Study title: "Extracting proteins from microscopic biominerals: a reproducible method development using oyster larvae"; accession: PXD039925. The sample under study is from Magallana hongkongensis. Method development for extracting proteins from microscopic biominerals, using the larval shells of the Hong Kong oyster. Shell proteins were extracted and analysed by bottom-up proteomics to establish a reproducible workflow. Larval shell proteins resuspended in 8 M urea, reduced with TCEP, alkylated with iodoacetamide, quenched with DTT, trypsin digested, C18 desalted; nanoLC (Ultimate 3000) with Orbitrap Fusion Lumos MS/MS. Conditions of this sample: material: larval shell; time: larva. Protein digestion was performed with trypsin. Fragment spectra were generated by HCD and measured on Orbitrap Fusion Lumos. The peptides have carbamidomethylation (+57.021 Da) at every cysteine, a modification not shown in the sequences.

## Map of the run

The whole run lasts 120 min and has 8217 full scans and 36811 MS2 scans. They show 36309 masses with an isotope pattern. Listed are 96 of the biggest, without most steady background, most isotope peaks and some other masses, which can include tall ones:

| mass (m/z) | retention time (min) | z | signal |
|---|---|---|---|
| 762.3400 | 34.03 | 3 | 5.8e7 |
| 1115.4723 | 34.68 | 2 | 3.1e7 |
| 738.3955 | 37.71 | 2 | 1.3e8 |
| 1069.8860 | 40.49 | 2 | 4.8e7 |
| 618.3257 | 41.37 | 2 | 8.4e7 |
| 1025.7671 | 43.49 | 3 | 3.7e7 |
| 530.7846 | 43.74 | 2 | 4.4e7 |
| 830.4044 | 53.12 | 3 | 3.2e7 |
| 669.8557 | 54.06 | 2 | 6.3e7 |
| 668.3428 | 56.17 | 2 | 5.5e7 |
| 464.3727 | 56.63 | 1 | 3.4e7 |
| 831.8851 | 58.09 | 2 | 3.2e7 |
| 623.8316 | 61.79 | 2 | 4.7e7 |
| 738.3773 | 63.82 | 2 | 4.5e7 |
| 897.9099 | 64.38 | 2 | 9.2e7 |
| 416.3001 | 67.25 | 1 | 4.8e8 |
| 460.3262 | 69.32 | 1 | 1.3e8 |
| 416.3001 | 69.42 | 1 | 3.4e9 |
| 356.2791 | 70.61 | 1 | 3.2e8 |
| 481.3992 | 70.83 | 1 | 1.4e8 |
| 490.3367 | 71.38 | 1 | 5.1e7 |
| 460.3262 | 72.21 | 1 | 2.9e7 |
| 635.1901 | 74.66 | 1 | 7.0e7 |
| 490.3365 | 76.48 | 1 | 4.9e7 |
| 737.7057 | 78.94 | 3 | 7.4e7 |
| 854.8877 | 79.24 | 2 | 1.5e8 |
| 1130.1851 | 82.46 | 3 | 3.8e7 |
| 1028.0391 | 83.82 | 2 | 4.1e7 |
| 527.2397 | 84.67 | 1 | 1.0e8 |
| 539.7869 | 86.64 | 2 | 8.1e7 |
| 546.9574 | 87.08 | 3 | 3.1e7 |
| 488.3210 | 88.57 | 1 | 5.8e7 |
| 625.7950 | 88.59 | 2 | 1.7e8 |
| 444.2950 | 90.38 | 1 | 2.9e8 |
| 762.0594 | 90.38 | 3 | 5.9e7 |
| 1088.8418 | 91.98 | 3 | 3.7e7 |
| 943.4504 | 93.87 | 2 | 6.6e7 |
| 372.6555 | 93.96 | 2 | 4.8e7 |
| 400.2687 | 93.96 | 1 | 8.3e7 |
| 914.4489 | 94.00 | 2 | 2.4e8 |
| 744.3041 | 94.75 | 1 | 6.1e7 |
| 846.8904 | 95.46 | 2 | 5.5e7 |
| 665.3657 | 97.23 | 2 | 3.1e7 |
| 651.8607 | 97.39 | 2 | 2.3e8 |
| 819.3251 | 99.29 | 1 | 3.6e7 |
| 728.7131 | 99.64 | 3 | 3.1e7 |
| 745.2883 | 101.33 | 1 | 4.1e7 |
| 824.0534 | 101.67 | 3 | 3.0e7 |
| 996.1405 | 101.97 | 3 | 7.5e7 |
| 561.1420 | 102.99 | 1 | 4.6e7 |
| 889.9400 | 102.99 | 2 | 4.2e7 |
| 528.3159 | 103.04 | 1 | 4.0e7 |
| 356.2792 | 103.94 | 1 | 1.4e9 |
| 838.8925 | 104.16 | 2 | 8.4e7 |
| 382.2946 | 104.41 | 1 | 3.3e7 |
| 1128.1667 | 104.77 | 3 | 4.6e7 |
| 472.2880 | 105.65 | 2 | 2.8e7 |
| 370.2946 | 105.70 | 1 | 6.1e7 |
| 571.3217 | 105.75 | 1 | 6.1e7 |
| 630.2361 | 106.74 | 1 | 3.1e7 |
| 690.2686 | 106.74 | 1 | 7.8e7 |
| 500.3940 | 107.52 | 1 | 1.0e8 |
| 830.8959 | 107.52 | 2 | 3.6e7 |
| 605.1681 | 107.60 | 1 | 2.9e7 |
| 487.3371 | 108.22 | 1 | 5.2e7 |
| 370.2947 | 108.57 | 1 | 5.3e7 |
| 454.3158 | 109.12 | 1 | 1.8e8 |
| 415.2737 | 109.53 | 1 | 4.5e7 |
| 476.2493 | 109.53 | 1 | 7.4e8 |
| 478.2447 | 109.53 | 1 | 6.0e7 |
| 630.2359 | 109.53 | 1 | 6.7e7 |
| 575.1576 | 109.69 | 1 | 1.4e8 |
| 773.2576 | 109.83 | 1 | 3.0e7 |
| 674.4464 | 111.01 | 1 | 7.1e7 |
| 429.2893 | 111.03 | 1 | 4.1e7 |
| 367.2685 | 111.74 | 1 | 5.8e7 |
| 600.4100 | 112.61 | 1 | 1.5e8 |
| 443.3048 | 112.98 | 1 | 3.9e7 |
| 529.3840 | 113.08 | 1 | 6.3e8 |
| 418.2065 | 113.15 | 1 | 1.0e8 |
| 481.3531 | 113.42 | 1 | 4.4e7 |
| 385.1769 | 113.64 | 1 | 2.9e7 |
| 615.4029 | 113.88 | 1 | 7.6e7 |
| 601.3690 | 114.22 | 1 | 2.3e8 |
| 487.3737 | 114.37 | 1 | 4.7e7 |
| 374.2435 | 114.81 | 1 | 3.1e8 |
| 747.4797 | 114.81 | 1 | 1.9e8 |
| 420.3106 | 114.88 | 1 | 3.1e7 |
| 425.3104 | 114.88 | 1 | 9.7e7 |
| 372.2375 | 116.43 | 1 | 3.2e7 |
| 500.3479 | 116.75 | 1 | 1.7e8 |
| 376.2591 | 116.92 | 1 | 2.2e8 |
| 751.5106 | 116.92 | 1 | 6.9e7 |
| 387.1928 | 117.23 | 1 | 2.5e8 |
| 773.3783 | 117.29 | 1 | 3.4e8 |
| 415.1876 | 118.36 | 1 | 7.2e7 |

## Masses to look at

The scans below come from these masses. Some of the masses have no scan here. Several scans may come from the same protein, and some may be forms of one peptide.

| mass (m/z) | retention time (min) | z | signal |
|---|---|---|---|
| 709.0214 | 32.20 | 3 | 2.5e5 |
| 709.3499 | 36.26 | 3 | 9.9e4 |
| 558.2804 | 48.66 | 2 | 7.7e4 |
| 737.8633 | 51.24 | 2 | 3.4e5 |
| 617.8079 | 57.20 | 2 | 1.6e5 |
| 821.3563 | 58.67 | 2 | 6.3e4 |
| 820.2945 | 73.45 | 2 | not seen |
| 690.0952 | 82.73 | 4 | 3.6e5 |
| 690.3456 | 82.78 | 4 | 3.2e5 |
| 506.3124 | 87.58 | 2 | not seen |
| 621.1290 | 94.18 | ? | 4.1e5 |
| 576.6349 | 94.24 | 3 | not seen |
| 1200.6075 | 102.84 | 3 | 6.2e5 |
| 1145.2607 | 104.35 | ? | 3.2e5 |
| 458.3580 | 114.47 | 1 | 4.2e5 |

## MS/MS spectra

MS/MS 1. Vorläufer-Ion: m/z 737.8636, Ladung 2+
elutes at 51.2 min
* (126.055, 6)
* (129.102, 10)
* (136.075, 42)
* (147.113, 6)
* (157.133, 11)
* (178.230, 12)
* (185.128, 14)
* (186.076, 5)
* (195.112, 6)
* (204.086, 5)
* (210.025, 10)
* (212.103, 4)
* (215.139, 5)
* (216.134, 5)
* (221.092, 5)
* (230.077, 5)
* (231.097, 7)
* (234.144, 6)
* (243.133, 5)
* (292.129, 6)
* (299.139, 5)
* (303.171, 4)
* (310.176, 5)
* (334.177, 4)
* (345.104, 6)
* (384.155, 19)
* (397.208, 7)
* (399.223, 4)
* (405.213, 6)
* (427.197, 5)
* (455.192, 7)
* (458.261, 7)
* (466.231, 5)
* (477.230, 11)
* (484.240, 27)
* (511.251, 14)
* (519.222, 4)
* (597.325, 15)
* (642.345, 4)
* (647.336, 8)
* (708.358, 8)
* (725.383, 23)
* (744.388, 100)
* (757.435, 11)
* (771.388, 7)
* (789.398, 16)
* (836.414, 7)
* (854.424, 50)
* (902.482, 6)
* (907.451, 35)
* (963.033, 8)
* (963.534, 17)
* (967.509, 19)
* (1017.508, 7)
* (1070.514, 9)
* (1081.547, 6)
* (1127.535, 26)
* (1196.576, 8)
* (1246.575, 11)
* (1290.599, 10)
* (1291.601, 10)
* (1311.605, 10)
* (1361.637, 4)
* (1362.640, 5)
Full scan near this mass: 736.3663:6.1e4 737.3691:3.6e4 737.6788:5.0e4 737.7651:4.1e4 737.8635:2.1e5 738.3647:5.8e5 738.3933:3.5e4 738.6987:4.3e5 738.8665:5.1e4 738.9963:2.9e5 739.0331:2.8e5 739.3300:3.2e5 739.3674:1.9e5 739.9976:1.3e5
Suggested sequence: IAYGYYPGLGADSK
Assignment confidence: 0.99
Protein: Uncharacterized protein (CGI_10019519, K1R9M6, Magallana gigas)
Fragment matches: 129.102 -> y1-H2O, 136.075 -> imm Y, 147.113 -> y1, 157.133 -> a2, 185.128 -> b2, 216.134 -> y2-H2O, 234.144 -> y2, 292.129 -> int AYG, 384.155 -> int YGY, 405.213 -> b4, 455.192 -> int AYGY, 477.230 -> y5, 511.251 -> int PGLGAD, 647.336 -> y7, 744.388 -> y8, 907.451 -> y9, 1070.514 -> y10, 1127.535 -> y11, 1290.599 -> y12, 1291.601 -> y12 iso1, 1361.637 -> y13, 1362.640 -> y13 iso1

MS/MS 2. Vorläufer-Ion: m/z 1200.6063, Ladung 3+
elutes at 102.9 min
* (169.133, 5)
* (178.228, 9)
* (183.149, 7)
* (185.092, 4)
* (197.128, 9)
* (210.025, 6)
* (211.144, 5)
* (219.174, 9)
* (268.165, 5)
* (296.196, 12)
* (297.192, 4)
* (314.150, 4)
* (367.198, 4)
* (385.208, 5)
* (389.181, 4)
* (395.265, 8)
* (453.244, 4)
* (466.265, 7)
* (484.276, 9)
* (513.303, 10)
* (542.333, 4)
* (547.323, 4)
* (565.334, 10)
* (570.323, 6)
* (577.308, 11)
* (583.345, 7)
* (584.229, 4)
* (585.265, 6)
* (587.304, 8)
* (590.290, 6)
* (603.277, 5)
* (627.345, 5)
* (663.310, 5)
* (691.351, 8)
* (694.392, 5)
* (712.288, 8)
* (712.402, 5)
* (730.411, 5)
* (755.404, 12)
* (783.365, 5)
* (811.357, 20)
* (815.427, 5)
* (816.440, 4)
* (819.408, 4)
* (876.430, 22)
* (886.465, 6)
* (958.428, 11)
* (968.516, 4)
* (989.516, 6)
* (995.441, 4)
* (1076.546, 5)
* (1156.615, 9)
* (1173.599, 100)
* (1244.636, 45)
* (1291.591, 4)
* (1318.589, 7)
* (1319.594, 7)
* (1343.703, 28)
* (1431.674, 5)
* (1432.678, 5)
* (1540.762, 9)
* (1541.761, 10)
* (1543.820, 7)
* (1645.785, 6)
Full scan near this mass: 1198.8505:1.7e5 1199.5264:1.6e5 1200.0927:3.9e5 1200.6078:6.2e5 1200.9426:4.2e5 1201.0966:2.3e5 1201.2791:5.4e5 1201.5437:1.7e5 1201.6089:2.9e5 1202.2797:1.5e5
Suggested sequence: STPVVVFPEN[Deamidated]GGQQVPSPSFSIVAPSLGQNPASFR as its M+1 isotope
Assignment confidence: 0.70
Next best: STPVVVFPEN[Deamidated]GGQQ[Deamidated]VPSPSFSIVAPSLGQNPASFR, 0.05; STPVVVFPENGGQQ[Deamidated]VPSPSFSIVAPSLGQNPASFR as its M+1 isotope, 0.05
A deamidated peptide is hard to tell from a heavier isotope of the unmodified one.
Protein: Uncharacterized protein (CGI_10006884, K1QF32, Magallana gigas), if the peptide is right
Fragment matches (first sequence): 169.133 -> int PV-CO, 185.092 -> int PS, 197.128 -> int PV, 268.165 -> int VAP, 296.196 -> int PVV, 367.198 -> b4-H2O, 385.208 -> b4, 395.265 -> int PVVV, 453.244 -> int QQVP, 466.265 -> b5-H2O, 484.276 -> b5, 542.333 -> int PVVVF, 565.334 -> b6-H2O, 577.308 -> y5, 583.345 -> b6, 584.229 -> int PEN[Deamidated]GGQ, 587.304 -> y11 2+, 603.277 -> int PSPSFS, 691.351 -> y6, 712.402 -> b7-H2O, 730.411 -> b7, 819.408 -> y7, 876.430 -> y8, 989.516 -> y9, 1076.546 -> y10, 1173.599 -> y11, 1244.636 -> y12, 1343.703 -> y13, 1540.762 -> b15, 1541.761 -> b15 iso1, 1543.820 -> y15

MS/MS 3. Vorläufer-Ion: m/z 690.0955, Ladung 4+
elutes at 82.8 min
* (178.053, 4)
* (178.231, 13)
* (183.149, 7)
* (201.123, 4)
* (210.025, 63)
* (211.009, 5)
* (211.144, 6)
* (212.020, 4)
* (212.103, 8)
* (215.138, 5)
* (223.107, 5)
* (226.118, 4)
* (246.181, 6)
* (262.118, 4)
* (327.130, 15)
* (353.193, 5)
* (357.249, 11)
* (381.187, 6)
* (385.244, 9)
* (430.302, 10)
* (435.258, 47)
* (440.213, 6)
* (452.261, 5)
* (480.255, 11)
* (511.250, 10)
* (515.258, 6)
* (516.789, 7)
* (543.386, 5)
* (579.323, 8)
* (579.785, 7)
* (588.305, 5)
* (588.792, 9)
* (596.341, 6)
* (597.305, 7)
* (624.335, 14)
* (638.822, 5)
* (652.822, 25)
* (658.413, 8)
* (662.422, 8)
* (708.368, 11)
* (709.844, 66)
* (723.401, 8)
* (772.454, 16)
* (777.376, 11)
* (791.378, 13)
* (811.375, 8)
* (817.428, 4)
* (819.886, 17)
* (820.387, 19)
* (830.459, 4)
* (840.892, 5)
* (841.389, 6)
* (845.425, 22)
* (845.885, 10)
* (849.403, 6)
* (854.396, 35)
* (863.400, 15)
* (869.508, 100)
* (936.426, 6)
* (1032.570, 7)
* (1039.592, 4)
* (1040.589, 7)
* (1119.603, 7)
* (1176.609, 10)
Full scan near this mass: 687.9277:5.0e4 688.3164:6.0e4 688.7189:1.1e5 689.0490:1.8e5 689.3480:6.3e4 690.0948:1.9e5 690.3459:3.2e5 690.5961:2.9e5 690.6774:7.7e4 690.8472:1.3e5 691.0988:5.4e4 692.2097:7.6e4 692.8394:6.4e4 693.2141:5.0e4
Suggested sequence: GVSHVVEHPSFQNYGSYPNDIALVK
Assignment confidence: 0.99
Protein: Peptidase S1 domain-containing protein (A0A8W8HSS2, Magallana gigas)
Fragment matches: 212.103 -> int PN, 226.118 -> b3-H2O, 246.181 -> y2, 327.130 -> int PND, 353.193 -> a4, 381.187 -> b4, 430.302 -> y4, 435.258 -> y8 2+, 440.213 -> int PNDI, 452.261 -> a5, 480.255 -> b5, 511.250 -> int PNDIA, 515.258 -> b10 2+, 516.789 -> y9 2+, 543.386 -> y5, 579.323 -> b6, 579.785 -> b11-H2O 2+, 588.792 -> b11 2+, 624.335 -> int PNDIAL, 652.822 -> b12 2+, 658.413 -> y6, 708.368 -> b7, 709.844 -> b13 2+, 772.454 -> y7, 791.378 -> b14 2+, 811.375 -> b15-NH3 2+, 817.428 -> a8, 819.886 -> b15 2+, 820.387 -> b15 2+ iso1, 845.425 -> b8, 854.396 -> b16-H2O 2+, 863.400 -> b16 2+, 869.508 -> y8, 936.426 -> b17-NH3 2+, 1032.570 -> y9, 1119.603 -> y10

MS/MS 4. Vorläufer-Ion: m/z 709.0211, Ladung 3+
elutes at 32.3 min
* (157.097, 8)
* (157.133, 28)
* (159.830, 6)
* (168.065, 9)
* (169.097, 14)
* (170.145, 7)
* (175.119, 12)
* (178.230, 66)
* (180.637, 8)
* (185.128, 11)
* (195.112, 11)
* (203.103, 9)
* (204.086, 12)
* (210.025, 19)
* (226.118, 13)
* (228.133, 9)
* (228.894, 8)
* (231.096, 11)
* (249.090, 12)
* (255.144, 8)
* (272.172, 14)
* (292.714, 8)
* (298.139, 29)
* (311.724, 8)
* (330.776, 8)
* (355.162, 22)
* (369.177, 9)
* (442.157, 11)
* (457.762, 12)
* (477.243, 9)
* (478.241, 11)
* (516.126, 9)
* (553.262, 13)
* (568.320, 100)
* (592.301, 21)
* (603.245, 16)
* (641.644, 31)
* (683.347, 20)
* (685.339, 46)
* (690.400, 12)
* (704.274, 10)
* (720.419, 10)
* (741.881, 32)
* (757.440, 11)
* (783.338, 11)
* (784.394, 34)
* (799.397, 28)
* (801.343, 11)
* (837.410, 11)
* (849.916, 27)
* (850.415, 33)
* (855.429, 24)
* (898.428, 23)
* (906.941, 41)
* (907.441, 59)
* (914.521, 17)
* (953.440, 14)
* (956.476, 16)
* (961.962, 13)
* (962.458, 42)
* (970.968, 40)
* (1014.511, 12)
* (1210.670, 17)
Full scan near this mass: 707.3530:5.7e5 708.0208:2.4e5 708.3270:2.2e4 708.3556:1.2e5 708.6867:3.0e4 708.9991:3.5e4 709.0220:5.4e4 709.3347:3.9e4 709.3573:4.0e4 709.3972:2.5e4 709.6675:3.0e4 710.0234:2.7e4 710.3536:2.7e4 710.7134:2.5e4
Suggested sequence: ALQNTDIWNRPTQNNSPR
Assignment confidence: 0.99
Protein: Uncharacterized protein (CGI_10006884, K1QF32, Magallana gigas)
Fragment matches: 157.133 -> a2, 175.119 -> y1, 185.128 -> b2, 255.144 -> y2-NH3, 272.172 -> y2, 592.301 -> y10 2+, 685.339 -> y11 2+, 741.881 -> y12 2+, 799.397 -> y13 2+, 849.916 -> y14 2+, 850.415 -> y14 2+ iso1, 898.428 -> y15-NH3 2+, 906.941 -> y15 2+, 907.441 -> y15 2+ iso1, 961.962 -> y16-H2O 2+, 962.458 -> y16-NH3 2+, 970.968 -> y16 2+

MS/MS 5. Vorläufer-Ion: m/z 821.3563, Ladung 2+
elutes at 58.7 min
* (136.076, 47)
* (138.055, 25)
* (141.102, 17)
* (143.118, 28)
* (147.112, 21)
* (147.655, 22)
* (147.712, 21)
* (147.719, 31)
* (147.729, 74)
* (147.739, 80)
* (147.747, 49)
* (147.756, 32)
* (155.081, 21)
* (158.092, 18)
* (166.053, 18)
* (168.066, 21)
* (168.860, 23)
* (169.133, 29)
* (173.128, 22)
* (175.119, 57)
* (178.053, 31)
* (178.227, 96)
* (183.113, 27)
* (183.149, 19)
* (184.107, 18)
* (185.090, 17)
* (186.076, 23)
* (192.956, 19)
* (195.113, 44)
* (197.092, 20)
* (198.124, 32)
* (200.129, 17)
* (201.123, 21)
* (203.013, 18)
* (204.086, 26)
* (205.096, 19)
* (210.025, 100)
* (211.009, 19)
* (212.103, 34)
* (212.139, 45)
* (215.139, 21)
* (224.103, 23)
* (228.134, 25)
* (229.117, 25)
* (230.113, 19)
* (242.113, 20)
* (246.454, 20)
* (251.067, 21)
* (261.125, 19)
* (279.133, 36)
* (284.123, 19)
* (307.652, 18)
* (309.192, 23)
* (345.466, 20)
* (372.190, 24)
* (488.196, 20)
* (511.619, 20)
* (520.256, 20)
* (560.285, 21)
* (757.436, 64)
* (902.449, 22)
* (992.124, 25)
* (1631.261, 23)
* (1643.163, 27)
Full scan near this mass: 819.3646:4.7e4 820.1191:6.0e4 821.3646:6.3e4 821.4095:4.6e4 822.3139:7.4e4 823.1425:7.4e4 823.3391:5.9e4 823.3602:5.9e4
Suggested sequence: unassigned

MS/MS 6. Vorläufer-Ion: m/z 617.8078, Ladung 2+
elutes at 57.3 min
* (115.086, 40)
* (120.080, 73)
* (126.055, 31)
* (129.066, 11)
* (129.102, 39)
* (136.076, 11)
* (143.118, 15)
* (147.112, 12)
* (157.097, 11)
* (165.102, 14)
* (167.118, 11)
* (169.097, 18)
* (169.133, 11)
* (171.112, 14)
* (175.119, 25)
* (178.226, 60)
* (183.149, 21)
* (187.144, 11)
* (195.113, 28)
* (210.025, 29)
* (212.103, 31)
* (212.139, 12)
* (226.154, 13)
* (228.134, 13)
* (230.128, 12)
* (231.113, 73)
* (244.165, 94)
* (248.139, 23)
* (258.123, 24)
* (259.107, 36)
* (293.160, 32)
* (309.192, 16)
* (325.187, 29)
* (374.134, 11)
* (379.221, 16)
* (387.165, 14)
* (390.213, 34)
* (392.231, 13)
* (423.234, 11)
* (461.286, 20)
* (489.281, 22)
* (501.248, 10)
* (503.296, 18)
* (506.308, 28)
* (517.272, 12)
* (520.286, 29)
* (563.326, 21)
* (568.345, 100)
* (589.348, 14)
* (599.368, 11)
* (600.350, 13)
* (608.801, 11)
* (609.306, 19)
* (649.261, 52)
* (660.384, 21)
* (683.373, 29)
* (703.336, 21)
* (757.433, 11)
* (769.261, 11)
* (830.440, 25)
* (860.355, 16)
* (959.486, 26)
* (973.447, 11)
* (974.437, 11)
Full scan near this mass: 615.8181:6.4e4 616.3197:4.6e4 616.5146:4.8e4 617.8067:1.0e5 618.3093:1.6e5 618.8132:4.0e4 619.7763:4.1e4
Suggested sequence: QFEFDPNLPK
Assignment confidence: 0.99
Protein: Expansin-like EG45 domain-containing protein (A0A8W8HUY3, Magallana gigas)
Fragment matches: 120.080 -> imm F, 129.102 -> y1-H2O, 147.112 -> y1, 226.154 -> y2-H2O, 244.165 -> y2, 248.139 -> a2, 258.123 -> b2-H2O, 259.107 -> b2-NH3, 325.187 -> int PNL, 387.165 -> b3-H2O, 568.345 -> y5, 608.801 -> precursor-H2O 2+, 649.261 -> b5-H2O, 683.373 -> y6, 830.440 -> y7, 860.355 -> b7-H2O, 959.486 -> y8, 973.447 -> b8-H2O

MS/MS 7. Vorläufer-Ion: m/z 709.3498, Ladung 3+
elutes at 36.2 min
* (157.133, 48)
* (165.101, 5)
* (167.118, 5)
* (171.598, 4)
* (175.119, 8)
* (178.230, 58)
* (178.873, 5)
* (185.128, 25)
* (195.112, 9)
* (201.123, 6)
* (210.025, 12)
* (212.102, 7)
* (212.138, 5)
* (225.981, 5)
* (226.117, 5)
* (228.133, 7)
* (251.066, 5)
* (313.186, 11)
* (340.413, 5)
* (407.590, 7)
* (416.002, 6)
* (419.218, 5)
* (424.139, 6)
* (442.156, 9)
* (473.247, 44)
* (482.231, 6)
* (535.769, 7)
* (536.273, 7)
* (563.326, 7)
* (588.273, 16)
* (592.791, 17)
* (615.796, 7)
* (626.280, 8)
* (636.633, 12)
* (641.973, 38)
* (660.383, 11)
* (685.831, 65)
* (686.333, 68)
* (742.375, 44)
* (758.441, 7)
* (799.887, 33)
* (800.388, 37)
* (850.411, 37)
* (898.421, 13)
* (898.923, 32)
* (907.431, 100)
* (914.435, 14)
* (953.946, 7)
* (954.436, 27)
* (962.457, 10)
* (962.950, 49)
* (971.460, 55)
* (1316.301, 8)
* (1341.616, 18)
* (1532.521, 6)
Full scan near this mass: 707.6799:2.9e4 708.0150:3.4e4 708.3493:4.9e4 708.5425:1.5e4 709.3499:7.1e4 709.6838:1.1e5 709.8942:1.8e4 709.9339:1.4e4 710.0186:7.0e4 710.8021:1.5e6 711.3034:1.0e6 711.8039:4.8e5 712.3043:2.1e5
Relative to scan 4, the neutral mass is about 0.99 Da heavier. Recurring here: scan 4's b2 and y1. Shifted by that mass, divided by the ion's charge: scan 4's y10 2+ to 592.791, y11 2+ to 685.831, y12 2+ to 742.375, y13 2+ to 799.887, y14 2+ to 850.411.
Suggested sequence: ALQNTDIWNRPTQN[Deamidated]NSPR
Assignment confidence: 0.98
Protein: Uncharacterized protein (CGI_10006884, K1QF32, Magallana gigas)
Fragment matches: 157.133 -> a2, 167.118 -> b2-H2O, 175.119 -> y1, 185.128 -> b2, 313.186 -> b3, 473.247 -> y4, 535.769 -> y9 2+, 536.273 -> y9 2+ iso1, 588.273 -> y5, 592.791 -> y10 2+, 626.280 -> b6-NH3, 685.831 -> y11 2+, 686.333 -> y11 2+ iso1, 742.375 -> y12 2+, 799.887 -> y13 2+, 800.388 -> y13 2+ iso1, 850.411 -> y14 2+, 898.421 -> y15-H2O 2+, 898.923 -> y15-NH3 2+, 907.431 -> y15 2+, 914.435 -> y8, 962.457 -> y16-H2O 2+, 962.950 -> y16-NH3 2+, 971.460 -> y16 2+

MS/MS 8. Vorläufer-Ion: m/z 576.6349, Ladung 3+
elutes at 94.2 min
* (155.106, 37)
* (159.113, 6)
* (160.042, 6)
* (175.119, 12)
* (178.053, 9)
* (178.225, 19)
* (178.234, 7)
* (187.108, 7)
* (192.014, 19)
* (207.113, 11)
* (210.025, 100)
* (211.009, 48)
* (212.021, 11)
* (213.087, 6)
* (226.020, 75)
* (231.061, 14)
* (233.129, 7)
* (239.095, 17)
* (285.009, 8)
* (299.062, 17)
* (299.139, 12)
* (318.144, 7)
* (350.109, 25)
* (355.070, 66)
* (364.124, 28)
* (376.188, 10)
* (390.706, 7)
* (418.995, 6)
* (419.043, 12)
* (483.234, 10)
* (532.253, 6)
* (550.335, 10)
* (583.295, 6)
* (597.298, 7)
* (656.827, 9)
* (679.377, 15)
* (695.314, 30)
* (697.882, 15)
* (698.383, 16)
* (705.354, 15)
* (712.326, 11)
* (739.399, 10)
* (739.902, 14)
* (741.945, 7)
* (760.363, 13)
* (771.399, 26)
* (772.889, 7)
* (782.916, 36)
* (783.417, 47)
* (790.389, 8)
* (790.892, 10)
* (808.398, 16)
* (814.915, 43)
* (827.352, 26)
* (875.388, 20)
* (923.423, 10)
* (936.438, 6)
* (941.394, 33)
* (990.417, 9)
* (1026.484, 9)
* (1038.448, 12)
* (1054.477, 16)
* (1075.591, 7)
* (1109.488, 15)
Suggested sequence: VSM[Oxidation]YRPWIEYVIR
Assignment confidence: 0.90
Protein: Peptidase S1 domain-containing protein (A0A8W8HSS2, Magallana gigas)
Fragment matches: 159.113 -> a2, 175.119 -> y1, 187.108 -> b2, 550.335 -> y4, 679.377 -> y5, 697.882 -> y10 2+, 698.383 -> y10 2+ iso1, 739.399 -> y11-CH4SO 2+, 739.902 -> y11-CH4SO 2+ iso1, 771.399 -> y11 2+, 782.916 -> y12-CH4SO 2+, 783.417 -> y12-CH4SO 2+ iso1, 814.915 -> y12 2+, 936.438 -> b7, 1075.591 -> y8

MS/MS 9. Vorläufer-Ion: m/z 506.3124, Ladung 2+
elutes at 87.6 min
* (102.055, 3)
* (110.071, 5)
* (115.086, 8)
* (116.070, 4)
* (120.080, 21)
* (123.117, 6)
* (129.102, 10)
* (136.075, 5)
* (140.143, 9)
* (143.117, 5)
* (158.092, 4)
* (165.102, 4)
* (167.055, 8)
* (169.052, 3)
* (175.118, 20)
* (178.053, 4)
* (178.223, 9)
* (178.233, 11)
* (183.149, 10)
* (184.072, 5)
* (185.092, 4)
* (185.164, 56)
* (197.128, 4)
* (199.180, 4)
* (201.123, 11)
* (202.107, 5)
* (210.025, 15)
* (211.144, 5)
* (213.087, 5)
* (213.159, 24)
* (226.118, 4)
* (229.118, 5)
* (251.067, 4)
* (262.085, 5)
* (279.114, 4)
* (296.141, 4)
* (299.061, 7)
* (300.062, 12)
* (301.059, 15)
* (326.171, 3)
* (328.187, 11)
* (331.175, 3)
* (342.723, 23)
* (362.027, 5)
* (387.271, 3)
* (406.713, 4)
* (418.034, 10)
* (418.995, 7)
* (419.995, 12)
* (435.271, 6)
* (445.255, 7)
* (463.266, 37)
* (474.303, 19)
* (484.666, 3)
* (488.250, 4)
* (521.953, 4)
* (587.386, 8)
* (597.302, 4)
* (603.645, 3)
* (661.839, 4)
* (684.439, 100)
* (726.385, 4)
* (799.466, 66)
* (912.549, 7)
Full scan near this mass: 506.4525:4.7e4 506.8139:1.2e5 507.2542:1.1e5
Suggested sequence: VLDPLSVLR
Assignment confidence: 0.99
Protein: Chitin-binding type-2 domain-containing protein (A0A8W8MW23, Magallana gigas)
Fragment matches: 158.092 -> y1-NH3, 175.118 -> y1, 183.149 -> int PL-CO, 185.092 -> int DP-CO, 185.164 -> a2, 201.123 -> int LS, 211.144 -> int PL, 213.087 -> int DP, 213.159 -> b2, 229.118 -> int LD, 326.171 -> int LDP, 328.187 -> b3, 342.723 -> y6 2+, 387.271 -> y3, 474.303 -> y4, 587.386 -> y5, 684.439 -> y6, 799.466 -> y7, 912.549 -> y8

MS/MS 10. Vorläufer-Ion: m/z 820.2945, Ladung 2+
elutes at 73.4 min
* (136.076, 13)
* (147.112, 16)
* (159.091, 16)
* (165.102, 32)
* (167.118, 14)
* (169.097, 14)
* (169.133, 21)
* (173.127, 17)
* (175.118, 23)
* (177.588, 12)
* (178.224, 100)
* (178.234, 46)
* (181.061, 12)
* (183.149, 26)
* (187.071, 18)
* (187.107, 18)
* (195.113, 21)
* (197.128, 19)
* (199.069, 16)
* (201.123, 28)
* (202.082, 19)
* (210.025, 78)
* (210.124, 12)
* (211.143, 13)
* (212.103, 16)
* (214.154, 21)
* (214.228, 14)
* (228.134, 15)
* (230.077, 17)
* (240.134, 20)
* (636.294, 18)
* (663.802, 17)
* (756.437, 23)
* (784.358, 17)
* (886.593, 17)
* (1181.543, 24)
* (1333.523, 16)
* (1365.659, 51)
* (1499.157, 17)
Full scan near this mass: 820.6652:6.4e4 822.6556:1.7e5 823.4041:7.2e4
Suggested sequence: unidentified

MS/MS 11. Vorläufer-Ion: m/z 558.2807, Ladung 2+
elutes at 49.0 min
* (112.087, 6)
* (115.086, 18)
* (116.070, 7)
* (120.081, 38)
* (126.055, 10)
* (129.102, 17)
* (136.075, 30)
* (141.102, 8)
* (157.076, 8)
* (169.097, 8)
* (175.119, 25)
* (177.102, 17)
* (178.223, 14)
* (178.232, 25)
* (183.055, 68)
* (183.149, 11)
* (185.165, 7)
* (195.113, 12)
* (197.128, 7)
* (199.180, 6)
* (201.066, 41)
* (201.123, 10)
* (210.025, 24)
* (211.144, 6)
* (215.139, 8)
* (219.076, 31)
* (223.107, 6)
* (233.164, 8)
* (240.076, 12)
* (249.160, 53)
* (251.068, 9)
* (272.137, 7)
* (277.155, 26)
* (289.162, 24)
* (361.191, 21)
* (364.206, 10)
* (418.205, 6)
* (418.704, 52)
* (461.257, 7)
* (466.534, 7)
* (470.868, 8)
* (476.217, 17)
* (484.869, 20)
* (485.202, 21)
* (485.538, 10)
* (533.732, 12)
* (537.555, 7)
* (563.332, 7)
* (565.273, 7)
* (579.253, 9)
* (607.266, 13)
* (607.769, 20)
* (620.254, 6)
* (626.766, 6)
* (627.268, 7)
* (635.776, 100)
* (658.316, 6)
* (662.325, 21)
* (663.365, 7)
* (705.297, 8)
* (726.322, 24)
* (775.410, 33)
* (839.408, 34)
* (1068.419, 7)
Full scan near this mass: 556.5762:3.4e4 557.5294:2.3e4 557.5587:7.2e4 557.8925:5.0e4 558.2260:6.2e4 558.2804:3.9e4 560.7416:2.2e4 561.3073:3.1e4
Suggested sequence: LYLFM[Oxidation]QER
Assignment confidence: 0.70
Protein: Uncharacterized protein (A0A8W8IP46, Magallana gigas), if the peptide is right
Fragment matches: 112.087 -> imm R-NH3, 120.081 -> imm F, 136.075 -> imm Y, 175.119 -> y1, 249.160 -> a2, 277.155 -> b2, 579.253 -> y4, 662.325 -> y5-CH4SO, 726.322 -> y5, 775.410 -> y6-CH4SO, 839.408 -> y6

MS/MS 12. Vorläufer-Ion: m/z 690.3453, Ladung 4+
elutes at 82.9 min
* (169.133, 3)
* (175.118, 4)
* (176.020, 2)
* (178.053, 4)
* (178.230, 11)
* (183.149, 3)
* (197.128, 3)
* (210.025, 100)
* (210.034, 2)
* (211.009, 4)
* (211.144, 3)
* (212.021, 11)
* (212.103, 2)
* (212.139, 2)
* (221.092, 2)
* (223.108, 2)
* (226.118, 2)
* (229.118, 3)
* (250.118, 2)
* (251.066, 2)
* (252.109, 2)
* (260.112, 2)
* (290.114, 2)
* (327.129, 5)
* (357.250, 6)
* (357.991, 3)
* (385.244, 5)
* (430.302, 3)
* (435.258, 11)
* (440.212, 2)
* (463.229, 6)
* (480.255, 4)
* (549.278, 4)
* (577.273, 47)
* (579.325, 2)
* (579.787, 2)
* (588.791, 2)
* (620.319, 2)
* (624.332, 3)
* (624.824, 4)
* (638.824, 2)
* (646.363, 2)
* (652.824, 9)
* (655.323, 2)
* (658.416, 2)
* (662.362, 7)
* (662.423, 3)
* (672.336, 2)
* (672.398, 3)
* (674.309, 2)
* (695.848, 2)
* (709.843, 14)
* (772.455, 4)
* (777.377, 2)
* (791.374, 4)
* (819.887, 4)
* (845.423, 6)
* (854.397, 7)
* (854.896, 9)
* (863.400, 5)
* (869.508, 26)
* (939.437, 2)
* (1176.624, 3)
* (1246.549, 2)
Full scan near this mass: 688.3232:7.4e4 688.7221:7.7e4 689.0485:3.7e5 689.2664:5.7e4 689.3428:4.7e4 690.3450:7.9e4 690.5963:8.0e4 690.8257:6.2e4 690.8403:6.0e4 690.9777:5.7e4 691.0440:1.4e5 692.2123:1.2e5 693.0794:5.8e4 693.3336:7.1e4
Suggested sequence: GVSHVVEHPSFQNYGSYPNDIALVK as its M+1 isotope
Assignment confidence: 0.99
Protein: Peptidase S1 domain-containing protein (A0A8W8HSS2, Magallana gigas)
Fragment matches: 226.118 -> b3-H2O, 327.129 -> int PND, 430.302 -> y4, 435.258 -> y8 2+, 440.212 -> int PNDI, 463.229 -> int VEHP, 480.255 -> b5, 579.325 -> b6, 579.787 -> b11-H2O 2+, 588.791 -> b11 2+, 624.332 -> int PNDIAL, 652.824 -> b12 2+, 658.416 -> y6, 709.843 -> b13 2+, 772.455 -> y7, 791.374 -> b14 2+, 819.887 -> b15 2+, 845.423 -> b8, 854.397 -> b16-H2O 2+, 854.896 -> b16-H2O 2+ iso1, 863.400 -> b16 2+, 869.508 -> y8, 1176.624 -> y11

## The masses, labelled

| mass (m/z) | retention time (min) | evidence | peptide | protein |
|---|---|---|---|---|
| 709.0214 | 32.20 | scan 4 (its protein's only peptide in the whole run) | ALQNTDIWNRPTQNNSPR | Uncharacterized protein (K1QF32) (rests on one peptide) |
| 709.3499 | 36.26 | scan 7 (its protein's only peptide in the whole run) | ALQNTDIWNRPTQN[Deamidated]NSPR | Uncharacterized protein (K1QF32) (rests on one peptide) |
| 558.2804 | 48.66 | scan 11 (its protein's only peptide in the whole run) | LYLFM[Oxidation]QER (uncertain) | Uncharacterized protein (A0A8W8IP46), if the peptide is right (rests on one peptide) |
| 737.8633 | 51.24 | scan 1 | IAYGYYPGLGADSK | Uncharacterized protein (K1R9M6) |
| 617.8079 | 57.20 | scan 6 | QFEFDPNLPK | Expansin-like EG45 domain-containing protein (A0A8W8HUY3) |
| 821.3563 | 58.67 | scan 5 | unassigned | - |
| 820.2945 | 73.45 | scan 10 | unassigned | - |
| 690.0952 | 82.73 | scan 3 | GVSHVVEHPSFQNYGSYPNDIALVK | Peptidase S1 domain-containing protein (A0A8W8HSS2) |
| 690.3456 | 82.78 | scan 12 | GVSHVVEHPSFQNYGSYPNDIALVK as its M+1 isotope | Peptidase S1 domain-containing protein (A0A8W8HSS2) |
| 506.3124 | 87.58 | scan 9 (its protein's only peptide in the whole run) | VLDPLSVLR | Chitin-binding type-2 domain-containing protein (A0A8W8MW23) (rests on one peptide) |
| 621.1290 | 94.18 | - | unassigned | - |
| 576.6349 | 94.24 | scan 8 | VSM[Oxidation]YRPWIEYVIR | Peptidase S1 domain-containing protein (A0A8W8HSS2) |
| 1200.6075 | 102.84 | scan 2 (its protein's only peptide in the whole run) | STPVVVFPEN[Deamidated]GGQQVPSPSFSIVAPSLGQNPASFR as its M+1 isotope (uncertain) | Uncharacterized protein (K1QF32), if the peptide is right (rests on one peptide) |
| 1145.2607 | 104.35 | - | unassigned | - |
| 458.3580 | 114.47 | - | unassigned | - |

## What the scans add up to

- Scans 3, 8 and 12: 2 peptides of Peptidase S1 domain-containing protein (A0A8W8HSS2, Magallana gigas). These scans cover residues 165-189 and 312-324 of its 329 residues.